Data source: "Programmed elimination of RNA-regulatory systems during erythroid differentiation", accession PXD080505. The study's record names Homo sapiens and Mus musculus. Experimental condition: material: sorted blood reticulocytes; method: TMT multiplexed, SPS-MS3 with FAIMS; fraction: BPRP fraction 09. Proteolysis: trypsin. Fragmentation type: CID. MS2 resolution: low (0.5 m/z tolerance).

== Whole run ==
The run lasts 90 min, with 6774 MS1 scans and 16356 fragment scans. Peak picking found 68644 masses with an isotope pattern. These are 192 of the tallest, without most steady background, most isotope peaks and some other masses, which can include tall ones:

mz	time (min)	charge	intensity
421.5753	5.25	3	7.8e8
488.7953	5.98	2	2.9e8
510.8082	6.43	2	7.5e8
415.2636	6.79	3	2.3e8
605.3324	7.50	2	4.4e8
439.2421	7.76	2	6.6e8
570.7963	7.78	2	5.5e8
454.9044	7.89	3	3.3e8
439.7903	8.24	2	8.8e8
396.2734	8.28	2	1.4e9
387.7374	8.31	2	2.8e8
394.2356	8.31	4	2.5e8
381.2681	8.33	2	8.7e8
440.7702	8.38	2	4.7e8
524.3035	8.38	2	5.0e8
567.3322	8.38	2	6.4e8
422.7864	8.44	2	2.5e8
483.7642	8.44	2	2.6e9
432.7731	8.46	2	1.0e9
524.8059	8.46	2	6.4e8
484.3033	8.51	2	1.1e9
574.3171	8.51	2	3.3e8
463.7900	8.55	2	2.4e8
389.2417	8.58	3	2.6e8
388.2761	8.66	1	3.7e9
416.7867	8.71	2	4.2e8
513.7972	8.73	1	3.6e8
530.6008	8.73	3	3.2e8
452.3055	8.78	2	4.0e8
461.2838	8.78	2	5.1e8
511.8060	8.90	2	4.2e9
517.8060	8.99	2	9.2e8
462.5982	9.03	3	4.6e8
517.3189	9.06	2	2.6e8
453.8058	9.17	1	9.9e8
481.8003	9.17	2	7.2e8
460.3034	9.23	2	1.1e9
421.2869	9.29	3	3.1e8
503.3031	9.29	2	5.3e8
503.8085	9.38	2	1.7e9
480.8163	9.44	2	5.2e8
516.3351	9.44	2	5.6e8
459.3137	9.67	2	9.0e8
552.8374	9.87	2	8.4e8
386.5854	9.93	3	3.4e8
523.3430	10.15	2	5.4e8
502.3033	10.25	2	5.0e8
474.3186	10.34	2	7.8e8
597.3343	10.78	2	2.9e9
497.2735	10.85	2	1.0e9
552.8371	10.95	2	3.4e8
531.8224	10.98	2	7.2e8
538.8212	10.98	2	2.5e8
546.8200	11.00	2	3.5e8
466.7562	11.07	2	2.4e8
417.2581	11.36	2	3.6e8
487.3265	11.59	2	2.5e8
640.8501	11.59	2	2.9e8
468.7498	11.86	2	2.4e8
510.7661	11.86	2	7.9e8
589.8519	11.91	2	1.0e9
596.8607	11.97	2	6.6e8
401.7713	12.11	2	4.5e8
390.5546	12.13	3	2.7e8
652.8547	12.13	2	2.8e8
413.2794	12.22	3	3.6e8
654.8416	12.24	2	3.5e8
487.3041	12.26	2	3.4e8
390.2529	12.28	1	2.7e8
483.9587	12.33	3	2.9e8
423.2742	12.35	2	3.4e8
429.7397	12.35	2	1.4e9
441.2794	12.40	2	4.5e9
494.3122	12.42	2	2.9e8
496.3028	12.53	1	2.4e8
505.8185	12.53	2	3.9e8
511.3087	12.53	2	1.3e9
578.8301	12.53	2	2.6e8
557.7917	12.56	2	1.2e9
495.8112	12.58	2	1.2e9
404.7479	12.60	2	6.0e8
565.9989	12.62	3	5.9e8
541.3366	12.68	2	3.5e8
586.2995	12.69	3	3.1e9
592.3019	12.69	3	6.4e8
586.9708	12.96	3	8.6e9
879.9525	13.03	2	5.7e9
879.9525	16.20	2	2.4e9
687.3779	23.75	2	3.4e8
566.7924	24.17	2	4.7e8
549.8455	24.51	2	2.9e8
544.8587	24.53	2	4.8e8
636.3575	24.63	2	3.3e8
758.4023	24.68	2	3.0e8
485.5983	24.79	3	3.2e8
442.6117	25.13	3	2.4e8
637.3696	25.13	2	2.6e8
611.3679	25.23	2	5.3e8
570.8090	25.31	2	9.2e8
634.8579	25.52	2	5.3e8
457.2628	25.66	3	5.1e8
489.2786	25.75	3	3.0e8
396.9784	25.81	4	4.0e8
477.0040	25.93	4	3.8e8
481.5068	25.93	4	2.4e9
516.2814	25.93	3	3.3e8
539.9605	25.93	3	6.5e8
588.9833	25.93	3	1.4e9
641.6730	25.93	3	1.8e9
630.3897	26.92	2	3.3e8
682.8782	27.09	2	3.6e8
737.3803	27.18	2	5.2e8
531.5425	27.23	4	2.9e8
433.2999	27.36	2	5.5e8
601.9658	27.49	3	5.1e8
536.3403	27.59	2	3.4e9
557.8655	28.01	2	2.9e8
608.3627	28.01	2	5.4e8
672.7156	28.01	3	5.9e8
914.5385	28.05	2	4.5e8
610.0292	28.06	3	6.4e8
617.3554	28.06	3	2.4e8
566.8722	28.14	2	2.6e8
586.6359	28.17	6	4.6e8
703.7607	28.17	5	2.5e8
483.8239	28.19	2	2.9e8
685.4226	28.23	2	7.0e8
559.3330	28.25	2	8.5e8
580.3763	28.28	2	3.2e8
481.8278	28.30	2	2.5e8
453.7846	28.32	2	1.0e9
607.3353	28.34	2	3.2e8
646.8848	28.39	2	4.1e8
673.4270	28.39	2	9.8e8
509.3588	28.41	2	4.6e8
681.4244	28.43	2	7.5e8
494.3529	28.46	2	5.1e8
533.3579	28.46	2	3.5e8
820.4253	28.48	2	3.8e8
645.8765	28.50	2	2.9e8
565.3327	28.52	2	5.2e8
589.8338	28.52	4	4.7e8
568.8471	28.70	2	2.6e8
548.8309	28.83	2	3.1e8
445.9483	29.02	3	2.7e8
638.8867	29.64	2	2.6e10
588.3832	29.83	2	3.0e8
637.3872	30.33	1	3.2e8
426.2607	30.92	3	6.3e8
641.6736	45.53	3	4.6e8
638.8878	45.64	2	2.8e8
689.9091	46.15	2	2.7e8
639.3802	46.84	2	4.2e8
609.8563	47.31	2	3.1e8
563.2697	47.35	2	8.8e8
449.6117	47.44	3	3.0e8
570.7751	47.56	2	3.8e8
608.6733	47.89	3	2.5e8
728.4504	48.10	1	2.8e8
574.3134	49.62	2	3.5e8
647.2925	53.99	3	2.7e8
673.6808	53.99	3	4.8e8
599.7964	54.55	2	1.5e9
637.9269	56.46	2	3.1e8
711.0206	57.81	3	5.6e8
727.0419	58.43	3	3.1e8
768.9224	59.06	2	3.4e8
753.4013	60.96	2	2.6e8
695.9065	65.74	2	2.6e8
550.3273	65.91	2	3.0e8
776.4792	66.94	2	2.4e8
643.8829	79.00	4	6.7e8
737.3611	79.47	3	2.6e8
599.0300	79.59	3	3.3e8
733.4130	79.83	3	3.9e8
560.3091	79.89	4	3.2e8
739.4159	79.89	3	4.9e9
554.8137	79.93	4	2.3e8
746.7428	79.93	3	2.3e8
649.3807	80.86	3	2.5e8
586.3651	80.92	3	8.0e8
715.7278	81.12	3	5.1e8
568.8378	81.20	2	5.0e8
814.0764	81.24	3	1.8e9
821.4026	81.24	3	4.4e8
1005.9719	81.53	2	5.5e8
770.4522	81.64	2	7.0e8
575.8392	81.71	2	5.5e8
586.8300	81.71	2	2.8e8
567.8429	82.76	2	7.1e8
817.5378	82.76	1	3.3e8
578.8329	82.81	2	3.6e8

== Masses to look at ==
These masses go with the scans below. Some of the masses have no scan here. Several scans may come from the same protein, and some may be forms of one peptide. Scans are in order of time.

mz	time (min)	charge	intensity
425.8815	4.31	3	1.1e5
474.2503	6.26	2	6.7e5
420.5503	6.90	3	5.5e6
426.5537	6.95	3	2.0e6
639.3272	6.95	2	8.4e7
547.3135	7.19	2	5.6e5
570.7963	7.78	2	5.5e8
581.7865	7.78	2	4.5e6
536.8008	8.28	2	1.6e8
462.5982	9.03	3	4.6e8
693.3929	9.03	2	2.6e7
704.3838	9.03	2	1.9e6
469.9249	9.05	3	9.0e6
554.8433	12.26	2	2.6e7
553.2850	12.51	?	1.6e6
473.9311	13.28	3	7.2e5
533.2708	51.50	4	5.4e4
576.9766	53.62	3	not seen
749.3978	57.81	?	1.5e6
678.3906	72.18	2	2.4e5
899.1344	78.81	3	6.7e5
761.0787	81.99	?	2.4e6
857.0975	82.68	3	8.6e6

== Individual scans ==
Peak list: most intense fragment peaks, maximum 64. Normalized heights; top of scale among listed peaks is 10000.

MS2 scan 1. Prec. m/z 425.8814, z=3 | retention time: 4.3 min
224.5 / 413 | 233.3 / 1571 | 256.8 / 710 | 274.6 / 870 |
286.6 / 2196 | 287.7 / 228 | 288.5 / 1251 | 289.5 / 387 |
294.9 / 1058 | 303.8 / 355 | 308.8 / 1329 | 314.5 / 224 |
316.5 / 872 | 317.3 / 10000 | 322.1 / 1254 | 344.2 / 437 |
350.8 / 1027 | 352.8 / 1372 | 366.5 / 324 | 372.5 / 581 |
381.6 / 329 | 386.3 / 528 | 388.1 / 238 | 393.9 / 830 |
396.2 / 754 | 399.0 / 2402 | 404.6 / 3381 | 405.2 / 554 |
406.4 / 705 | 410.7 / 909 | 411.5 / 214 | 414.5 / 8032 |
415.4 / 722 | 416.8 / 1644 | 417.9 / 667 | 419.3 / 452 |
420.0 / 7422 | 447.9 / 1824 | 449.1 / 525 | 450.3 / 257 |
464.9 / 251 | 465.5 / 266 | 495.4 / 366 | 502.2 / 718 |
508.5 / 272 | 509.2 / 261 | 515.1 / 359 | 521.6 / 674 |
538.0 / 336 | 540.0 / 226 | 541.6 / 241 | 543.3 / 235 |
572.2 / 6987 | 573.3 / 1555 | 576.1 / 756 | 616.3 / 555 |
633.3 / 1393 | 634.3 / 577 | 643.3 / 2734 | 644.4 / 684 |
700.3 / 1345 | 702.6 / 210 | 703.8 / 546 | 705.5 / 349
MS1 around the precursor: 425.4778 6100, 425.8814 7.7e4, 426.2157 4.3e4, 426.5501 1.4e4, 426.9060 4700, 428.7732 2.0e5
Matches:
1) [+229.1629]-AM[+15.9949]QGAGT[-18.0106]QER [favoured, 65%]
2) [+229.1629]-AM[+15.9949]QGAGTQE[-18.0106]R [outside chance, 25%]
Interpreted peaks (best match): y5++ = 286.6, b4++ = 317.3, y6++ = 322.1, y7++ = 350.8, b5++ = 352.8, y8++ = 414.5, precursor-H2O+++ = 420.0, y4 = 515.1, y5 = 572.2, y5 iso1 = 573.3, b4-NH3 = 616.3, b4 = 633.3, b4 iso1 = 634.3, y6 = 643.3, y6 iso1 = 644.4, y7 = 700.3

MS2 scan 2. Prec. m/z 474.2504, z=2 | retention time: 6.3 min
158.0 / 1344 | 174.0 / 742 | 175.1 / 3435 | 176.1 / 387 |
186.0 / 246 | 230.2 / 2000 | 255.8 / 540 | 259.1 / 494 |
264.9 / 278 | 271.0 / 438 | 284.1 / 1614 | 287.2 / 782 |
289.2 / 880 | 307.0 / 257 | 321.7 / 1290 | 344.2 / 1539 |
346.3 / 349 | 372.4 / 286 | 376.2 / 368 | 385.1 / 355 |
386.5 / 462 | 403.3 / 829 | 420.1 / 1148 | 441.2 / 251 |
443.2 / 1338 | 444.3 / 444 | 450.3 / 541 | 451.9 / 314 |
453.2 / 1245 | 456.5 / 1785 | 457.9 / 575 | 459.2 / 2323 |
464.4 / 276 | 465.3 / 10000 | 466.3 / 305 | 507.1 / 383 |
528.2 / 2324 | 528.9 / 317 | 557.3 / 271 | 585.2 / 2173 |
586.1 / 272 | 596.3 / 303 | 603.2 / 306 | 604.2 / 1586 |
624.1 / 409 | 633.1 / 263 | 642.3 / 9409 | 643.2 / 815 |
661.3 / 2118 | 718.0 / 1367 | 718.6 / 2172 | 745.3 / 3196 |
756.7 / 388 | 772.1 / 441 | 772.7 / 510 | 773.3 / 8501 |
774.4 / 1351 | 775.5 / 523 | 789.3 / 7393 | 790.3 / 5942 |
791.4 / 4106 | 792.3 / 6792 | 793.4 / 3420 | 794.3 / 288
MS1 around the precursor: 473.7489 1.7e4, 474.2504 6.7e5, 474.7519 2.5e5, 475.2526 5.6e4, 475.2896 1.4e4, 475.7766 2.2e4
Matches:
1) [+229.1629]-GGPSGGMR [secure, 99%]
Interpreted peaks: y1-NH3 = 158.0, y1 = 175.1, a1 = 259.1, b1 = 287.2, b2 = 344.2, y4 = 420.1, b3 = 441.2, precursor-H2O++ = 465.3, y5 = 507.1, b4 = 528.2, a5 = 557.3, b5 = 585.2, b5 iso1 = 586.1, y6 = 604.2, b6 = 642.3, y7 = 661.3, b7 = 773.3, b7 iso1 = 774.4

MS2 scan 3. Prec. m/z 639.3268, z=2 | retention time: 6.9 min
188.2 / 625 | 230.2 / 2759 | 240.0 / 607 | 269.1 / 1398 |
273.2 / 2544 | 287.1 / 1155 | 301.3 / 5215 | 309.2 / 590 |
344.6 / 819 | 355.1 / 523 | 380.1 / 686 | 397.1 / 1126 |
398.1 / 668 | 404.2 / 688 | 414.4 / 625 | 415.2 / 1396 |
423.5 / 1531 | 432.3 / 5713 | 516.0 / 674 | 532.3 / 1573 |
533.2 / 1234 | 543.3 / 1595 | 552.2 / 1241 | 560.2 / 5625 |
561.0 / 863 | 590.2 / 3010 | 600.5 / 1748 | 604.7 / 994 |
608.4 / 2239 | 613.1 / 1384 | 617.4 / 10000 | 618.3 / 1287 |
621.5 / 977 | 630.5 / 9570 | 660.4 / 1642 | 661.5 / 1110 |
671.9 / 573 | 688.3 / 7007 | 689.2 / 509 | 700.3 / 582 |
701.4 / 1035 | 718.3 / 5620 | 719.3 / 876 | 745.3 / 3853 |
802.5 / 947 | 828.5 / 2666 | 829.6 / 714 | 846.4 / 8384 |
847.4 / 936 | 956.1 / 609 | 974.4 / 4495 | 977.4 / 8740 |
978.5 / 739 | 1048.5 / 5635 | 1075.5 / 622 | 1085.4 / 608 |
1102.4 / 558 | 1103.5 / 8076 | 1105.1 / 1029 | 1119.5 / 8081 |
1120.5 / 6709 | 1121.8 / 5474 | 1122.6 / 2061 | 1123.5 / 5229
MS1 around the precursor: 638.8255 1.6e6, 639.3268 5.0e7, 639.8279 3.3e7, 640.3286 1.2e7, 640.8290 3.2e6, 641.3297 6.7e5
Matches:
1) [+229.1629]-AMQGAGTQER [secure, 99%]
Interpreted peaks: a1 = 273.2, y2-NH3 = 287.1, b1 = 301.3, a2 = 404.2, y3-NH3 or b2-NH3 = 415.2, y3 or b2 = 432.3, a3 = 532.3, y4 = 533.2, b3-NH3 = 543.3, b3 = 560.2, y5 = 590.2, b4 = 617.4, b4 iso1 = 618.3, precursor-H2O++ = 630.5, b5 = 688.3, b5 iso1 = 689.2, y7-H2O = 700.3, y7 = 718.3, y7 iso1 = 719.3, b6 = 745.3, y8 = 846.4, y8 iso1 = 847.4, b8 = 974.4, y9 = 977.4, y9 iso1 = 978.5, a9 = 1075.5, b9-H2O = 1085.4, b9 = 1103.5

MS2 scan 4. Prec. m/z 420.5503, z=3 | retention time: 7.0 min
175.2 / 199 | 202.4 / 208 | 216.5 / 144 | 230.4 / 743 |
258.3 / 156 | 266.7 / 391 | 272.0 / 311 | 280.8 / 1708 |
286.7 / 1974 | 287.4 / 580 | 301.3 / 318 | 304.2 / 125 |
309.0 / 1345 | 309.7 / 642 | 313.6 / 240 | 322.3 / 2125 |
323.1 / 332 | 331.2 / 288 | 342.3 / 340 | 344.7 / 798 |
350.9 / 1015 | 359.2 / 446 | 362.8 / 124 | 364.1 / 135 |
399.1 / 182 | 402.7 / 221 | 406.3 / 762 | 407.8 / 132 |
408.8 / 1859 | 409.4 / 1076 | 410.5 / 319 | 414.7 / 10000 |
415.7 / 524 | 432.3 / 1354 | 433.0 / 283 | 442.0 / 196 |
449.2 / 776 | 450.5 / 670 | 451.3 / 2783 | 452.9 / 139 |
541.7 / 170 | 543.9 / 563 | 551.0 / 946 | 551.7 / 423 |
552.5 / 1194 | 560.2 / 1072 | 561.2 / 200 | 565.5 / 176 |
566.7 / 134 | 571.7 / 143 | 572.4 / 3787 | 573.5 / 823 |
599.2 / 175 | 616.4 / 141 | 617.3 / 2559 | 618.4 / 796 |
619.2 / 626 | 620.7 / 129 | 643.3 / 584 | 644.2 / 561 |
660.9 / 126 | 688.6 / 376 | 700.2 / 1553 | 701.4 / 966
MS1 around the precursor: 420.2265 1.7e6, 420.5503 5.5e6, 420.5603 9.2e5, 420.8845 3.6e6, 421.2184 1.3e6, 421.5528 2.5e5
Relative to scan 3, this peptide measures about 18.01 Da lighter. The peaks in common include scan 3's b1, b3, b4 and b5. Moved by the same mass: that scan's y5 to 572.4, y7 to 700.2.
Matches:
1) [+229.1629]-AMQGAGT[-18.0106]QER [favoured, 80%]
Interpreted peaks: b3++ = 280.8, y5++ = 286.7, b1 = 301.3, y6++ = 322.3, y7++ = 350.9, y3 or b2 = 432.3, b3 = 560.2, b3 iso1 = 561.2, y5 = 572.4, y5 iso1 = 573.5, b4 = 617.3, b4 iso1 = 618.4, y6 = 643.3, b5 = 688.6, y7 = 700.2

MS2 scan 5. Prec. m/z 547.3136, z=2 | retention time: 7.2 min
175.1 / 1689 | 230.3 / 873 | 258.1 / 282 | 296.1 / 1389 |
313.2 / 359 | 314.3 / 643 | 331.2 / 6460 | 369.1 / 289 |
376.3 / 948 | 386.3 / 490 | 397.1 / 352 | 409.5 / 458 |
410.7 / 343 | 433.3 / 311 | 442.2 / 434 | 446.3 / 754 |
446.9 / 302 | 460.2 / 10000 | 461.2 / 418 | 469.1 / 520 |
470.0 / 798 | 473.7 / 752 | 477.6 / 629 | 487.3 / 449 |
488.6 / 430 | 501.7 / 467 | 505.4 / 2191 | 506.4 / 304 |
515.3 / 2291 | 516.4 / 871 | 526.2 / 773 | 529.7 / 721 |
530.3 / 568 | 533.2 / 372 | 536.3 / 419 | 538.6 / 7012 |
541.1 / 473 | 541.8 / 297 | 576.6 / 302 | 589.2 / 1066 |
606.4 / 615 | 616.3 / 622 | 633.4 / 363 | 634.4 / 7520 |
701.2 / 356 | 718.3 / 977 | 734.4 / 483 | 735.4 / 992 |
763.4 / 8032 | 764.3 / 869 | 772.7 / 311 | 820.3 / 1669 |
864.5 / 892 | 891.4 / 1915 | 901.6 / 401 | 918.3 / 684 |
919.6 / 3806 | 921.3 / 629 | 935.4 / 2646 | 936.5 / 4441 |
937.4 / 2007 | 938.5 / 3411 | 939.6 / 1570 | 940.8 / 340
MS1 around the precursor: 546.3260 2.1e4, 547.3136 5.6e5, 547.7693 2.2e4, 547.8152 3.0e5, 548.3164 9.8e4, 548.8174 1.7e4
Matches:
1) FK[+229.1629]EEGVR [secure, 99%]
Interpreted peaks: y1 = 175.1, y3-H2O = 313.2, y3-NH3 = 314.3, y3 = 331.2, y4-H2O = 442.2, y4 = 460.2, y4 iso1 = 461.2, b2-H2O = 487.3, b2 = 505.4, b2 iso1 = 506.4, precursor-H2O++ = 538.6, y5 = 589.2, a3 = 606.4, b3-H2O = 616.3, b3 = 634.4, a4 = 735.4, b4 = 763.4, b4 iso1 = 764.3, b5 = 820.3, a6 = 891.4, b6-H2O = 901.6, b6 = 919.6

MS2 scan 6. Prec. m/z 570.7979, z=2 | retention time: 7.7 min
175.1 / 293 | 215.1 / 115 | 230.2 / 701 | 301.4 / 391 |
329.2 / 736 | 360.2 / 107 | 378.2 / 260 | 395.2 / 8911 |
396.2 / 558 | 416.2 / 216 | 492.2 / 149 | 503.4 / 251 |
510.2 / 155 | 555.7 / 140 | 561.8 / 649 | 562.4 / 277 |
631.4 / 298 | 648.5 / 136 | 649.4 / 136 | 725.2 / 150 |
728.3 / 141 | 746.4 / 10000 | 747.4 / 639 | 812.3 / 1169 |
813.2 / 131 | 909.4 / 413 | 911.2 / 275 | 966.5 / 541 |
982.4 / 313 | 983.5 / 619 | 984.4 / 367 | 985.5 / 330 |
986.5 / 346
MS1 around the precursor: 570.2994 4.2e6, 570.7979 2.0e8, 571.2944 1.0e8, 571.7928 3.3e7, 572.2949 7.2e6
Matches:
1) [+229.1629]-VSSQDYGR [secure, 99%]
Interpreted peaks: y1 = 175.1, b1 = 329.2, y3-NH3 = 378.2, y3 = 395.2, y3 iso1 = 396.2, b2 = 416.2, y4-H2O = 492.2, b3 = 503.4, precursor-H2O++ = 561.8, b4 = 631.4, b5 = 746.4, b5 iso1 = 747.4, y7 = 812.3, y7 iso1 = 813.2, b6 = 909.4, b7 = 966.5

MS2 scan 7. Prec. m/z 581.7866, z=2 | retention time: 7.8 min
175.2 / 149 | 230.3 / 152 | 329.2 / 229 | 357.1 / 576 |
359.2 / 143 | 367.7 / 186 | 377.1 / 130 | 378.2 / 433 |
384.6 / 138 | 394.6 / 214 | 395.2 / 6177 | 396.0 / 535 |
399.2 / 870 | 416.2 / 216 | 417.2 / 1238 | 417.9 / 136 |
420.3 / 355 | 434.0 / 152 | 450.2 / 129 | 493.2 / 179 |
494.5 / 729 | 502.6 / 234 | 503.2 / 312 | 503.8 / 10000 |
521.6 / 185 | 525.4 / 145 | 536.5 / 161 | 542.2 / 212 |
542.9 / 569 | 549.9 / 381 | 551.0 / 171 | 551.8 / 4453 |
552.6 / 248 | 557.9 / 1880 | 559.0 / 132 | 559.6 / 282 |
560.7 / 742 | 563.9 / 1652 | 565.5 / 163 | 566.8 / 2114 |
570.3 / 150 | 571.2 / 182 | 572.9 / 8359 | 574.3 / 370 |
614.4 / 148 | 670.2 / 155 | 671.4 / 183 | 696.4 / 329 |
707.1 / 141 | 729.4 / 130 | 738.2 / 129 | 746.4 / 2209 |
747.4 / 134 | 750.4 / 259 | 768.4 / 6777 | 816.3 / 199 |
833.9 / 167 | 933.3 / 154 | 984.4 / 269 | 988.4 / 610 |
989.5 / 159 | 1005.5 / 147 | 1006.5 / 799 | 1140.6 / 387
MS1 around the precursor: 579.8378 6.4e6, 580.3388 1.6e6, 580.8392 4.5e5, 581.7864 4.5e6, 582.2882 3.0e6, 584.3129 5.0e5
Against scan 6, the neutral mass is about 21.98 Da heavier. Shared peaks include that scan's b1, b2, b3 and y3. Shifted by that mass: that scan's b5 to 768.4, b7 to 988.4.
Matches:
1) [+229.1629]-VSSQDYGR with a sodium ion in place of a proton (+21.982 Da) (unlocalised) [probable, 90%]
Interpreted peaks: b1 = 329.2, y3-NH3 = 378.2, y3 = 395.2, y3 iso1 = 396.0, b2-NH3 = 399.2, b2 = 416.2, b3 = 503.2, precursor-H2O++ = 572.9, b5-H2O = 750.4, b5 = 768.4, b7 = 988.4, b7 iso1 = 989.5

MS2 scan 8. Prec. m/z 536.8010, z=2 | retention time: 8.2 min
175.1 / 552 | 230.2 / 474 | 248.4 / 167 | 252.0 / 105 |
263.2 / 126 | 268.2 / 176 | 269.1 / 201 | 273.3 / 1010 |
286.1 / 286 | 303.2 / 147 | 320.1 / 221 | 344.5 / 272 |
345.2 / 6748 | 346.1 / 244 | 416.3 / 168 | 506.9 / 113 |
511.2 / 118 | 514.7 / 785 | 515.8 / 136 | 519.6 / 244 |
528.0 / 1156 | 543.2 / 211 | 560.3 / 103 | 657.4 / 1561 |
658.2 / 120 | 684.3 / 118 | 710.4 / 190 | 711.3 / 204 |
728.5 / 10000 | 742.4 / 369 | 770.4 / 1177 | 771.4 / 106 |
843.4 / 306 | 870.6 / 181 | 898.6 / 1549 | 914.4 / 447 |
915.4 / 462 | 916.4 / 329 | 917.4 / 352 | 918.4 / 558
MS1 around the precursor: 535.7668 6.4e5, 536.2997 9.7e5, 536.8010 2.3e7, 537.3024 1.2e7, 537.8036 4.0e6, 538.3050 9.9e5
Matches:
1) [+229.1629]-DPTNIQR [secure, 98%]
Interpreted peaks: y1 = 175.1, y2-NH3 = 286.1, y2 = 303.2, b1 = 345.2, y3 = 416.3, precursor-H2O++ = 528.0, b3 = 543.2, b4 = 657.4, b4 iso1 = 658.2, y6-NH3 = 711.3, y6 = 728.5, a5 = 742.4, b5 = 770.4, b5 iso1 = 771.4, b6 = 898.6

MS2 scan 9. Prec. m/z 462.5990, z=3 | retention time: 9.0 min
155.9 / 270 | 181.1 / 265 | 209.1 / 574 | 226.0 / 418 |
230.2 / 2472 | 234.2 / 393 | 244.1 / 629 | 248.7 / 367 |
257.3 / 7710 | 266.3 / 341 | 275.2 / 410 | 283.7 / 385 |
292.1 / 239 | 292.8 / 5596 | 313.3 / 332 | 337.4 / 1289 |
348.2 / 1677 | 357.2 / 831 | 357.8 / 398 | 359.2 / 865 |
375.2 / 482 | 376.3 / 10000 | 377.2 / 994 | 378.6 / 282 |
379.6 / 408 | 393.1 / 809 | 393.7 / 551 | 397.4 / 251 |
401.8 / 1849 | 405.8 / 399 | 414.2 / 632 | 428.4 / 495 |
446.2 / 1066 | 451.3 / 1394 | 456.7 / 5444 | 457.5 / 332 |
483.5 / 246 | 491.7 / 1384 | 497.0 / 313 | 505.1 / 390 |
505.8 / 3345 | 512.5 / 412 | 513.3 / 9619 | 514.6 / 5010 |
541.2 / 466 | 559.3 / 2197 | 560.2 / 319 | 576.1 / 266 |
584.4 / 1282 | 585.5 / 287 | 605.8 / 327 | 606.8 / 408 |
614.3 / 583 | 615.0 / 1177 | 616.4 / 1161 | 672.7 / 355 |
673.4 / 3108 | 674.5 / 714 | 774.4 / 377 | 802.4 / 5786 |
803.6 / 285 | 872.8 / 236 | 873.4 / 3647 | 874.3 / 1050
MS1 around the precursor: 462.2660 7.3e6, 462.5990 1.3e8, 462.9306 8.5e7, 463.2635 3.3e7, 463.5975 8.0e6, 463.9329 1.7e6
Matches:
1) [+229.1629]-ESLNEAHK[+229.1629] [secure, 99%]
Interpreted peaks: y2++ = 257.3, y3++ = 292.8, b4++ = 337.4, y4-H2O++ = 348.2, y4++ = 357.2, b1 = 359.2, y1 = 376.3, y1 iso1 = 377.2, b5++ = 401.8, y5++ = 414.2, b2 = 446.2, precursor-H2O+++ = 456.7, b7++ = 505.8, y2 = 513.3, b3 = 559.3, b3 iso1 = 560.2, y3 = 584.4, y3 iso1 = 585.5, b4 = 673.4, b4 iso1 = 674.5, b5 = 802.4, b6 = 873.4, b6 iso1 = 874.3

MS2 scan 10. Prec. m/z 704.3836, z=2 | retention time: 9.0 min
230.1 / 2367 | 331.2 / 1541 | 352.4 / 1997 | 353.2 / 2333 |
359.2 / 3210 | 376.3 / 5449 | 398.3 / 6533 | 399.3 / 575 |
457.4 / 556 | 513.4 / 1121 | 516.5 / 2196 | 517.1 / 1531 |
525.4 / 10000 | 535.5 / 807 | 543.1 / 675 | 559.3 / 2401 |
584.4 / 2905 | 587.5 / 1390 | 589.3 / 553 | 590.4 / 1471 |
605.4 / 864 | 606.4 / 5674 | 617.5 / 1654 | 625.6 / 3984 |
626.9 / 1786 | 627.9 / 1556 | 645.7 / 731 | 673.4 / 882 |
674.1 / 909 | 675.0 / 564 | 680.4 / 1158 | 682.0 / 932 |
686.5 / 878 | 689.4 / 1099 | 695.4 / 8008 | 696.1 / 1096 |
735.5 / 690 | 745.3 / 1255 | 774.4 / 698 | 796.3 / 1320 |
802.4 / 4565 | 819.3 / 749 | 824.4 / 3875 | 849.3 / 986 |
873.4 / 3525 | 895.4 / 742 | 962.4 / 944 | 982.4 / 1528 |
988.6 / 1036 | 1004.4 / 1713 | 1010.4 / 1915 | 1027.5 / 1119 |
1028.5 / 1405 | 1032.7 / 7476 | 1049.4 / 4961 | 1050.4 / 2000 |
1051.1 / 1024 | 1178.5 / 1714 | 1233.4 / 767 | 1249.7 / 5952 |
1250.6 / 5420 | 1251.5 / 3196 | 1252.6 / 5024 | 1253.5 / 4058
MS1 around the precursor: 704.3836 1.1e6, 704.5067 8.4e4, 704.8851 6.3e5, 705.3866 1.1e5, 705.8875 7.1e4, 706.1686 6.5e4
Compared with scan 9, the neutral mass is about 21.98 Da heavier. Shared peaks include that scan's b1, b3, b4, y1, y2 and y3. Moved by the same mass: scan 9's b5 to 824.4, b6 to 895.4.
Matches:
1) [+229.1629]-ESLNEAHK[+229.1629], carrying a sodium ion in place of a proton (+21.982 Da) at an undetermined site [probable, 90%]
Interpreted peaks: a1 = 331.2, b1 = 359.2, y1 = 376.3, y2 = 513.4, y7++ = 525.4, b3 = 559.3, y3 = 584.4, b4 = 673.4, precursor-H2O++ = 695.4, y4 = 735.5, b5 = 824.4, y5 = 849.3, b6 = 895.4, y7 = 1049.4, y7 iso1 = 1050.4

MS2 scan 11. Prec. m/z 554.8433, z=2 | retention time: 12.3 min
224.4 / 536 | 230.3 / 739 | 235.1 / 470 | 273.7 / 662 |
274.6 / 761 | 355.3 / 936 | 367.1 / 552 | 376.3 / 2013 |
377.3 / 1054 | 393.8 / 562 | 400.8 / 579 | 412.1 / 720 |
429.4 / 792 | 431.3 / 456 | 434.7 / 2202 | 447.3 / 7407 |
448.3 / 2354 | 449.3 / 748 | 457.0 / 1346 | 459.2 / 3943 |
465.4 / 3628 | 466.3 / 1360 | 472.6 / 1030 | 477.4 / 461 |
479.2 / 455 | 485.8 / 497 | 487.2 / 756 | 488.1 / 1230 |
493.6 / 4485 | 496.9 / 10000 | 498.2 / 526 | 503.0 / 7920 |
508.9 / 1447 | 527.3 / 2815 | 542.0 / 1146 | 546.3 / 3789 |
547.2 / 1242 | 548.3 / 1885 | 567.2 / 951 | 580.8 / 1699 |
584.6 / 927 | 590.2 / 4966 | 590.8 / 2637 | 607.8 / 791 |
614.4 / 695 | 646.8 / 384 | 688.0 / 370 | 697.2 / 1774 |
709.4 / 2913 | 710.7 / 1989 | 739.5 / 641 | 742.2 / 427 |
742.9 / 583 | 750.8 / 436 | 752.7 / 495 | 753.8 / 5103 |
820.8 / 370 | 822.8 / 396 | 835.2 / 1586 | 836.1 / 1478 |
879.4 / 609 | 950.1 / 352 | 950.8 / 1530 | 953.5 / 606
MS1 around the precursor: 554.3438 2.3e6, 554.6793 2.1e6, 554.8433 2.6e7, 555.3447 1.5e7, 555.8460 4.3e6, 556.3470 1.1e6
Matches:
1) [+229.1629]-HVALAVGGR [probable, 85%]
Interpreted peaks: y5++ = 230.3, b1 = 367.1, y5 = 459.2

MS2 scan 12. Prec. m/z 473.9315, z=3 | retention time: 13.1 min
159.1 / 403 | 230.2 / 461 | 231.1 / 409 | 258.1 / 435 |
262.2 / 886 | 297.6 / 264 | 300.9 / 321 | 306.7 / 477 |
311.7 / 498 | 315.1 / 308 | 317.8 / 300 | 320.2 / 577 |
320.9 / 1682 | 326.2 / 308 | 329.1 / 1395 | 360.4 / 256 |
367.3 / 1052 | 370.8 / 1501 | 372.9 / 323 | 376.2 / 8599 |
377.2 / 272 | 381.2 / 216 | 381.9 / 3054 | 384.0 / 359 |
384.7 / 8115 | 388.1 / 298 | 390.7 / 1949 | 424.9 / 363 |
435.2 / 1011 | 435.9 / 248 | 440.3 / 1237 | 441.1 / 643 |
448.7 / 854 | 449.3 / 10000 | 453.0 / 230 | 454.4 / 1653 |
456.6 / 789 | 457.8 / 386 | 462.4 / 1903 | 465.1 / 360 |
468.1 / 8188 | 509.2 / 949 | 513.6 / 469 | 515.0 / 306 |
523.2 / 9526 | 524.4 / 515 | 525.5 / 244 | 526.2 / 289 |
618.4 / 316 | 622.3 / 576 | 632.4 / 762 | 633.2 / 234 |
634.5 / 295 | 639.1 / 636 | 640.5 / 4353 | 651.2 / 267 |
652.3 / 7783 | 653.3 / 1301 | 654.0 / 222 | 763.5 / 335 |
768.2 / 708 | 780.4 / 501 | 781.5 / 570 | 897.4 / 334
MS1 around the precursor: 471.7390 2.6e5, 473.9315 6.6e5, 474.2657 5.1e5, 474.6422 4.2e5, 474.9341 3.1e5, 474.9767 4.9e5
Matches:
1) [+229.1629]-HSWQEFK[+229.1629] [secure, 99%]
Interpreted peaks: W immonium = 159.1, y2++ = 262.2, b3++ = 320.9, b1 = 367.3, y1 = 376.2, y1 iso1 = 377.2, y4-H2O++ = 381.9, b4++ = 384.7, y4++ = 390.7, b5-H2O++ = 440.3, b5++ = 449.3, b2 = 454.4, precursor-H2O+++ = 468.1, y2 = 523.2, y2 iso1 = 524.4, b3-H2O = 622.3, b3 = 640.5, y3 = 652.3, y3 iso1 = 653.3, b4 = 768.2, y4 = 780.4, b5 = 897.4

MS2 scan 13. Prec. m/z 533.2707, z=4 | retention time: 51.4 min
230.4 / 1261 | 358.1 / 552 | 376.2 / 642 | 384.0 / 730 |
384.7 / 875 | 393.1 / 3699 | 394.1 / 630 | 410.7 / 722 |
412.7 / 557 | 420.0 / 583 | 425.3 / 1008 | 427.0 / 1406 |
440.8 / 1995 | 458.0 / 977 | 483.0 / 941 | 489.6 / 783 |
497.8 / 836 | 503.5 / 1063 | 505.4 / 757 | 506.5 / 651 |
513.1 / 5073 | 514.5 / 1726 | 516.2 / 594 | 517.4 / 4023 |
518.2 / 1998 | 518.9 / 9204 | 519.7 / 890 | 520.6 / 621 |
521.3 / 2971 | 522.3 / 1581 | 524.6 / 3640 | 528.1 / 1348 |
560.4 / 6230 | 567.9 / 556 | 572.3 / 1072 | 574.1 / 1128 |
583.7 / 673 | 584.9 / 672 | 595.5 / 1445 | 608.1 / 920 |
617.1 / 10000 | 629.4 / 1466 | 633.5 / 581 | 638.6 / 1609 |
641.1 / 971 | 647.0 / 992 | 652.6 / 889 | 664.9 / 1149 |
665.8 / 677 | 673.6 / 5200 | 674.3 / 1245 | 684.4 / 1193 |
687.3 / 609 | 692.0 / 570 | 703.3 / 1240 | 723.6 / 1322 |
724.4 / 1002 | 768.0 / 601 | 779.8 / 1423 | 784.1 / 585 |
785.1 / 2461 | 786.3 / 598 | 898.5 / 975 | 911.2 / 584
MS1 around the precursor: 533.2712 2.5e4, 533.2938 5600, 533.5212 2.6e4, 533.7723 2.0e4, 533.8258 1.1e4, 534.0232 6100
Matches: no confident match

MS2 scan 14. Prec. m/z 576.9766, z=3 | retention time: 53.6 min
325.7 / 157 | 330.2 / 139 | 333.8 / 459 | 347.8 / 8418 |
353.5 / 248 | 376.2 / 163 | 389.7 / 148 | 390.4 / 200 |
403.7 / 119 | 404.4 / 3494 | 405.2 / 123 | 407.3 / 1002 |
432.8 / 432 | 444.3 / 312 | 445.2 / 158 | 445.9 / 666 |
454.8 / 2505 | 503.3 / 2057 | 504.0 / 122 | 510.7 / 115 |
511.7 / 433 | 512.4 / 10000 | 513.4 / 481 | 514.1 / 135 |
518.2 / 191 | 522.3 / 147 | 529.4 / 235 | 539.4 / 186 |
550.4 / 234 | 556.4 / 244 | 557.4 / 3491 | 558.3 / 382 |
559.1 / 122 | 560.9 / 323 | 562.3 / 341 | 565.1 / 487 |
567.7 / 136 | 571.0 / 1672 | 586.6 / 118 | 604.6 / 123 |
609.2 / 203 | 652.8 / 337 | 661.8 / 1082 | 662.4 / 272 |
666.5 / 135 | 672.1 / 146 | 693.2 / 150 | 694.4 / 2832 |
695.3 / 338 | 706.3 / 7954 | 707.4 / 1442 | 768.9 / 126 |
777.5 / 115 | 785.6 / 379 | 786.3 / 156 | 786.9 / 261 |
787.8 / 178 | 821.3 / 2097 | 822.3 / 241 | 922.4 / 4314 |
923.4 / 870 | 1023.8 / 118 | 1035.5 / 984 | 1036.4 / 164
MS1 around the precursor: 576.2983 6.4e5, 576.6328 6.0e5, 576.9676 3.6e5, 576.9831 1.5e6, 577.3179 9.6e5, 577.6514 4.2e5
Matches:
1) [+229.1629]-ITLHITDPSDMTR [secure, 99%]
Interpreted peaks: b4++ = 347.8, b5++ = 404.4, y3 = 407.3, b2 = 444.3, b6-H2O++ = 445.9, b6++ = 454.8, b7-H2O++ = 503.3, b7++ = 512.4, a3 = 529.4, b3 = 557.4, b3 iso1 = 558.3, b8++ = 560.9, precursor-H2O+++ = 571.0, y5 = 609.2, b10++ = 661.8, b4 = 694.4, b4 iso1 = 695.3, y6 = 706.3, y6 iso1 = 707.4, y7 = 821.3, y7 iso1 = 822.3, y8 = 922.4, y8 iso1 = 923.4, y9 = 1035.5, y9 iso1 = 1036.4

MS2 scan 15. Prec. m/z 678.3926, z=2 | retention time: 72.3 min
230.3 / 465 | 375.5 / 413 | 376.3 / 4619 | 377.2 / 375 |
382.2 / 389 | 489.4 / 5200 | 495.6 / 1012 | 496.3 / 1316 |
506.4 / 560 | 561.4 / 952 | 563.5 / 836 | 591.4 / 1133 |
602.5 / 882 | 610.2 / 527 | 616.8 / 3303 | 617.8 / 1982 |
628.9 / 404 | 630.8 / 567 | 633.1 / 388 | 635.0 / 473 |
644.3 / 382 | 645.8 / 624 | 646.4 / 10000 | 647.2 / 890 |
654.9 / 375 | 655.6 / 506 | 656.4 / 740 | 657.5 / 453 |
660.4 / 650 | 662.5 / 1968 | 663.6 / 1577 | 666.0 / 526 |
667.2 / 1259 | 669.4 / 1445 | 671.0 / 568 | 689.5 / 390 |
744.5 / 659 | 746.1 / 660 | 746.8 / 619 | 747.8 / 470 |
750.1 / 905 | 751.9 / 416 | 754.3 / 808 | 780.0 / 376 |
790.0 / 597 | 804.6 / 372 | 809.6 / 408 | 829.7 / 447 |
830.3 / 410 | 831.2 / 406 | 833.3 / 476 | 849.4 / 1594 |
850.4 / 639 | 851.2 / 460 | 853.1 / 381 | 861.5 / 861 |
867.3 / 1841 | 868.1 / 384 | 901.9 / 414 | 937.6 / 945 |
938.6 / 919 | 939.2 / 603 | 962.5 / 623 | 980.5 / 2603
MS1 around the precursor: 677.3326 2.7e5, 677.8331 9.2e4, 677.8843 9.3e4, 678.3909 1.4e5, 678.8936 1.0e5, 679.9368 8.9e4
Matches:
1) AYFLDGSLLK[+229.1629] [secure, 99%]
Interpreted peaks: y1 = 376.3, y1 iso1 = 377.2, b3 = 382.2, y2 = 489.4, y8++ = 561.4, y3 = 602.5, b5 = 610.2, b6 = 667.2, precursor-H2O++ = 669.4, y4 = 689.5, b7 = 754.3, b8-H2O = 849.4, b8-H2O iso1 = 850.4, y6 = 861.5, b8 = 867.3, b8 iso1 = 868.1, b9-H2O = 962.5, b9 = 980.5

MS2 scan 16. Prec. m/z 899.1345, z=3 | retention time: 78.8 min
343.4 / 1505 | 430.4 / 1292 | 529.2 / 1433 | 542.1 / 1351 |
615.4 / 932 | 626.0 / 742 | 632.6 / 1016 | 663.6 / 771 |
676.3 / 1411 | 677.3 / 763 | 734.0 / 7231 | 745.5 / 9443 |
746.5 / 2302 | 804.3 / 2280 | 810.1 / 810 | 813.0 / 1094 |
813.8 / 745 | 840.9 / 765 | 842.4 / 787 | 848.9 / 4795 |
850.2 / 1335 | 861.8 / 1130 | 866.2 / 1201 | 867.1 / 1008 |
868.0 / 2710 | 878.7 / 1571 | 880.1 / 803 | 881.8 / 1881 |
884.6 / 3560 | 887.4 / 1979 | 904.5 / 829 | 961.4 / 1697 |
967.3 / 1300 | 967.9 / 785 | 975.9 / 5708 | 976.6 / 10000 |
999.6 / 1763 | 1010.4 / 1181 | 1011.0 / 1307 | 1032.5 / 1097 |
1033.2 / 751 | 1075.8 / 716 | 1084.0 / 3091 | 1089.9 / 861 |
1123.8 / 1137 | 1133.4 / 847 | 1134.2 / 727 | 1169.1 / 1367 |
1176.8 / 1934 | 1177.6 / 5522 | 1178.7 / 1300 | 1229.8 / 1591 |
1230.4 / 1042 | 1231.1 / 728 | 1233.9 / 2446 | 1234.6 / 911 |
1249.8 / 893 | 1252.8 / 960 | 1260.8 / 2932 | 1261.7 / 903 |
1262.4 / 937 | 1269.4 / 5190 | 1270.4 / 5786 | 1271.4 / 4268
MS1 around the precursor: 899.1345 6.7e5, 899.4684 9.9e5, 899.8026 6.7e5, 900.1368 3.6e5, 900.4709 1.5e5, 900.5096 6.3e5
Matches: no reliable match

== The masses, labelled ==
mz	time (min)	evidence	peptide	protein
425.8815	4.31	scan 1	[+229.1629]-AM[+15.9949]QGAGT[-18.0106]QER (site uncertain)	Anxa7
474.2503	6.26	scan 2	[+229.1629]-GGPSGGMR	G3bp1
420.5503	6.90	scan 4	[+229.1629]-AMQGAGT[-18.0106]QER (uncertain)	Anxa7, if the peptide is right
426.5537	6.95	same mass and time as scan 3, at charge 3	[+229.1629]-AMQGAGTQER	Anxa7
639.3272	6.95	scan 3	[+229.1629]-AMQGAGTQER	Anxa7
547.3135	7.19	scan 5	FK[+229.1629]EEGVR	Iars1
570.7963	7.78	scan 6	[+229.1629]-VSSQDYGR	Spta1
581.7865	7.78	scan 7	[+229.1629]-VSSQDYGR and a sodium ion in place of a proton (+21.982 Da), position not fixed by the fragments	Spta1
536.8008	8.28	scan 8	[+229.1629]-DPTNIQR	Spta1
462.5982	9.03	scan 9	[+229.1629]-ESLNEAHK[+229.1629]	Spta1
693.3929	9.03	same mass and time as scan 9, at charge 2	[+229.1629]-ESLNEAHK[+229.1629]	Spta1
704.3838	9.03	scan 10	[+229.1629]-ESLNEAHK[+229.1629] + a sodium ion in place of a proton (+21.982 Da) (site open)	Spta1
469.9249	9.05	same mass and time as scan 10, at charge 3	[+229.1629]-ESLNEAHK[+229.1629] with a sodium ion in place of a proton (+21.982 Da); the site is not settled	Spta1
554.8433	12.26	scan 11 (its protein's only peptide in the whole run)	[+229.1629]-HVALAVGGR	Nudcd2 (rests on one peptide)
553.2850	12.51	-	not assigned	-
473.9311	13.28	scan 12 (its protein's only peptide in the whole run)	[+229.1629]-HSWQEFK[+229.1629]	Prex1 (rests on one peptide)
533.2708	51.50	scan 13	not assigned	-
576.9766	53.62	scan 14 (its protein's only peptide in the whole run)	[+229.1629]-ITLHITDPSDMTR	Zpr1 (rests on one peptide)
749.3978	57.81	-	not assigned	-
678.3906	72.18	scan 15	AYFLDGSLLK[+229.1629]	Spta1
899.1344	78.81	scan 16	not assigned	-
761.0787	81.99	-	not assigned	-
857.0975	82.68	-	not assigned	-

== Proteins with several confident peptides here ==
- Scans 6, 7, 8, 9, 10 and 15: 4 peptides of Spectrin alpha chain, erythrocytic 1 (Spta1, P08032). These scans cover residues 1281-1288, 1528-1534, 1734-1741 and 2174-2183 of its 2415 residues.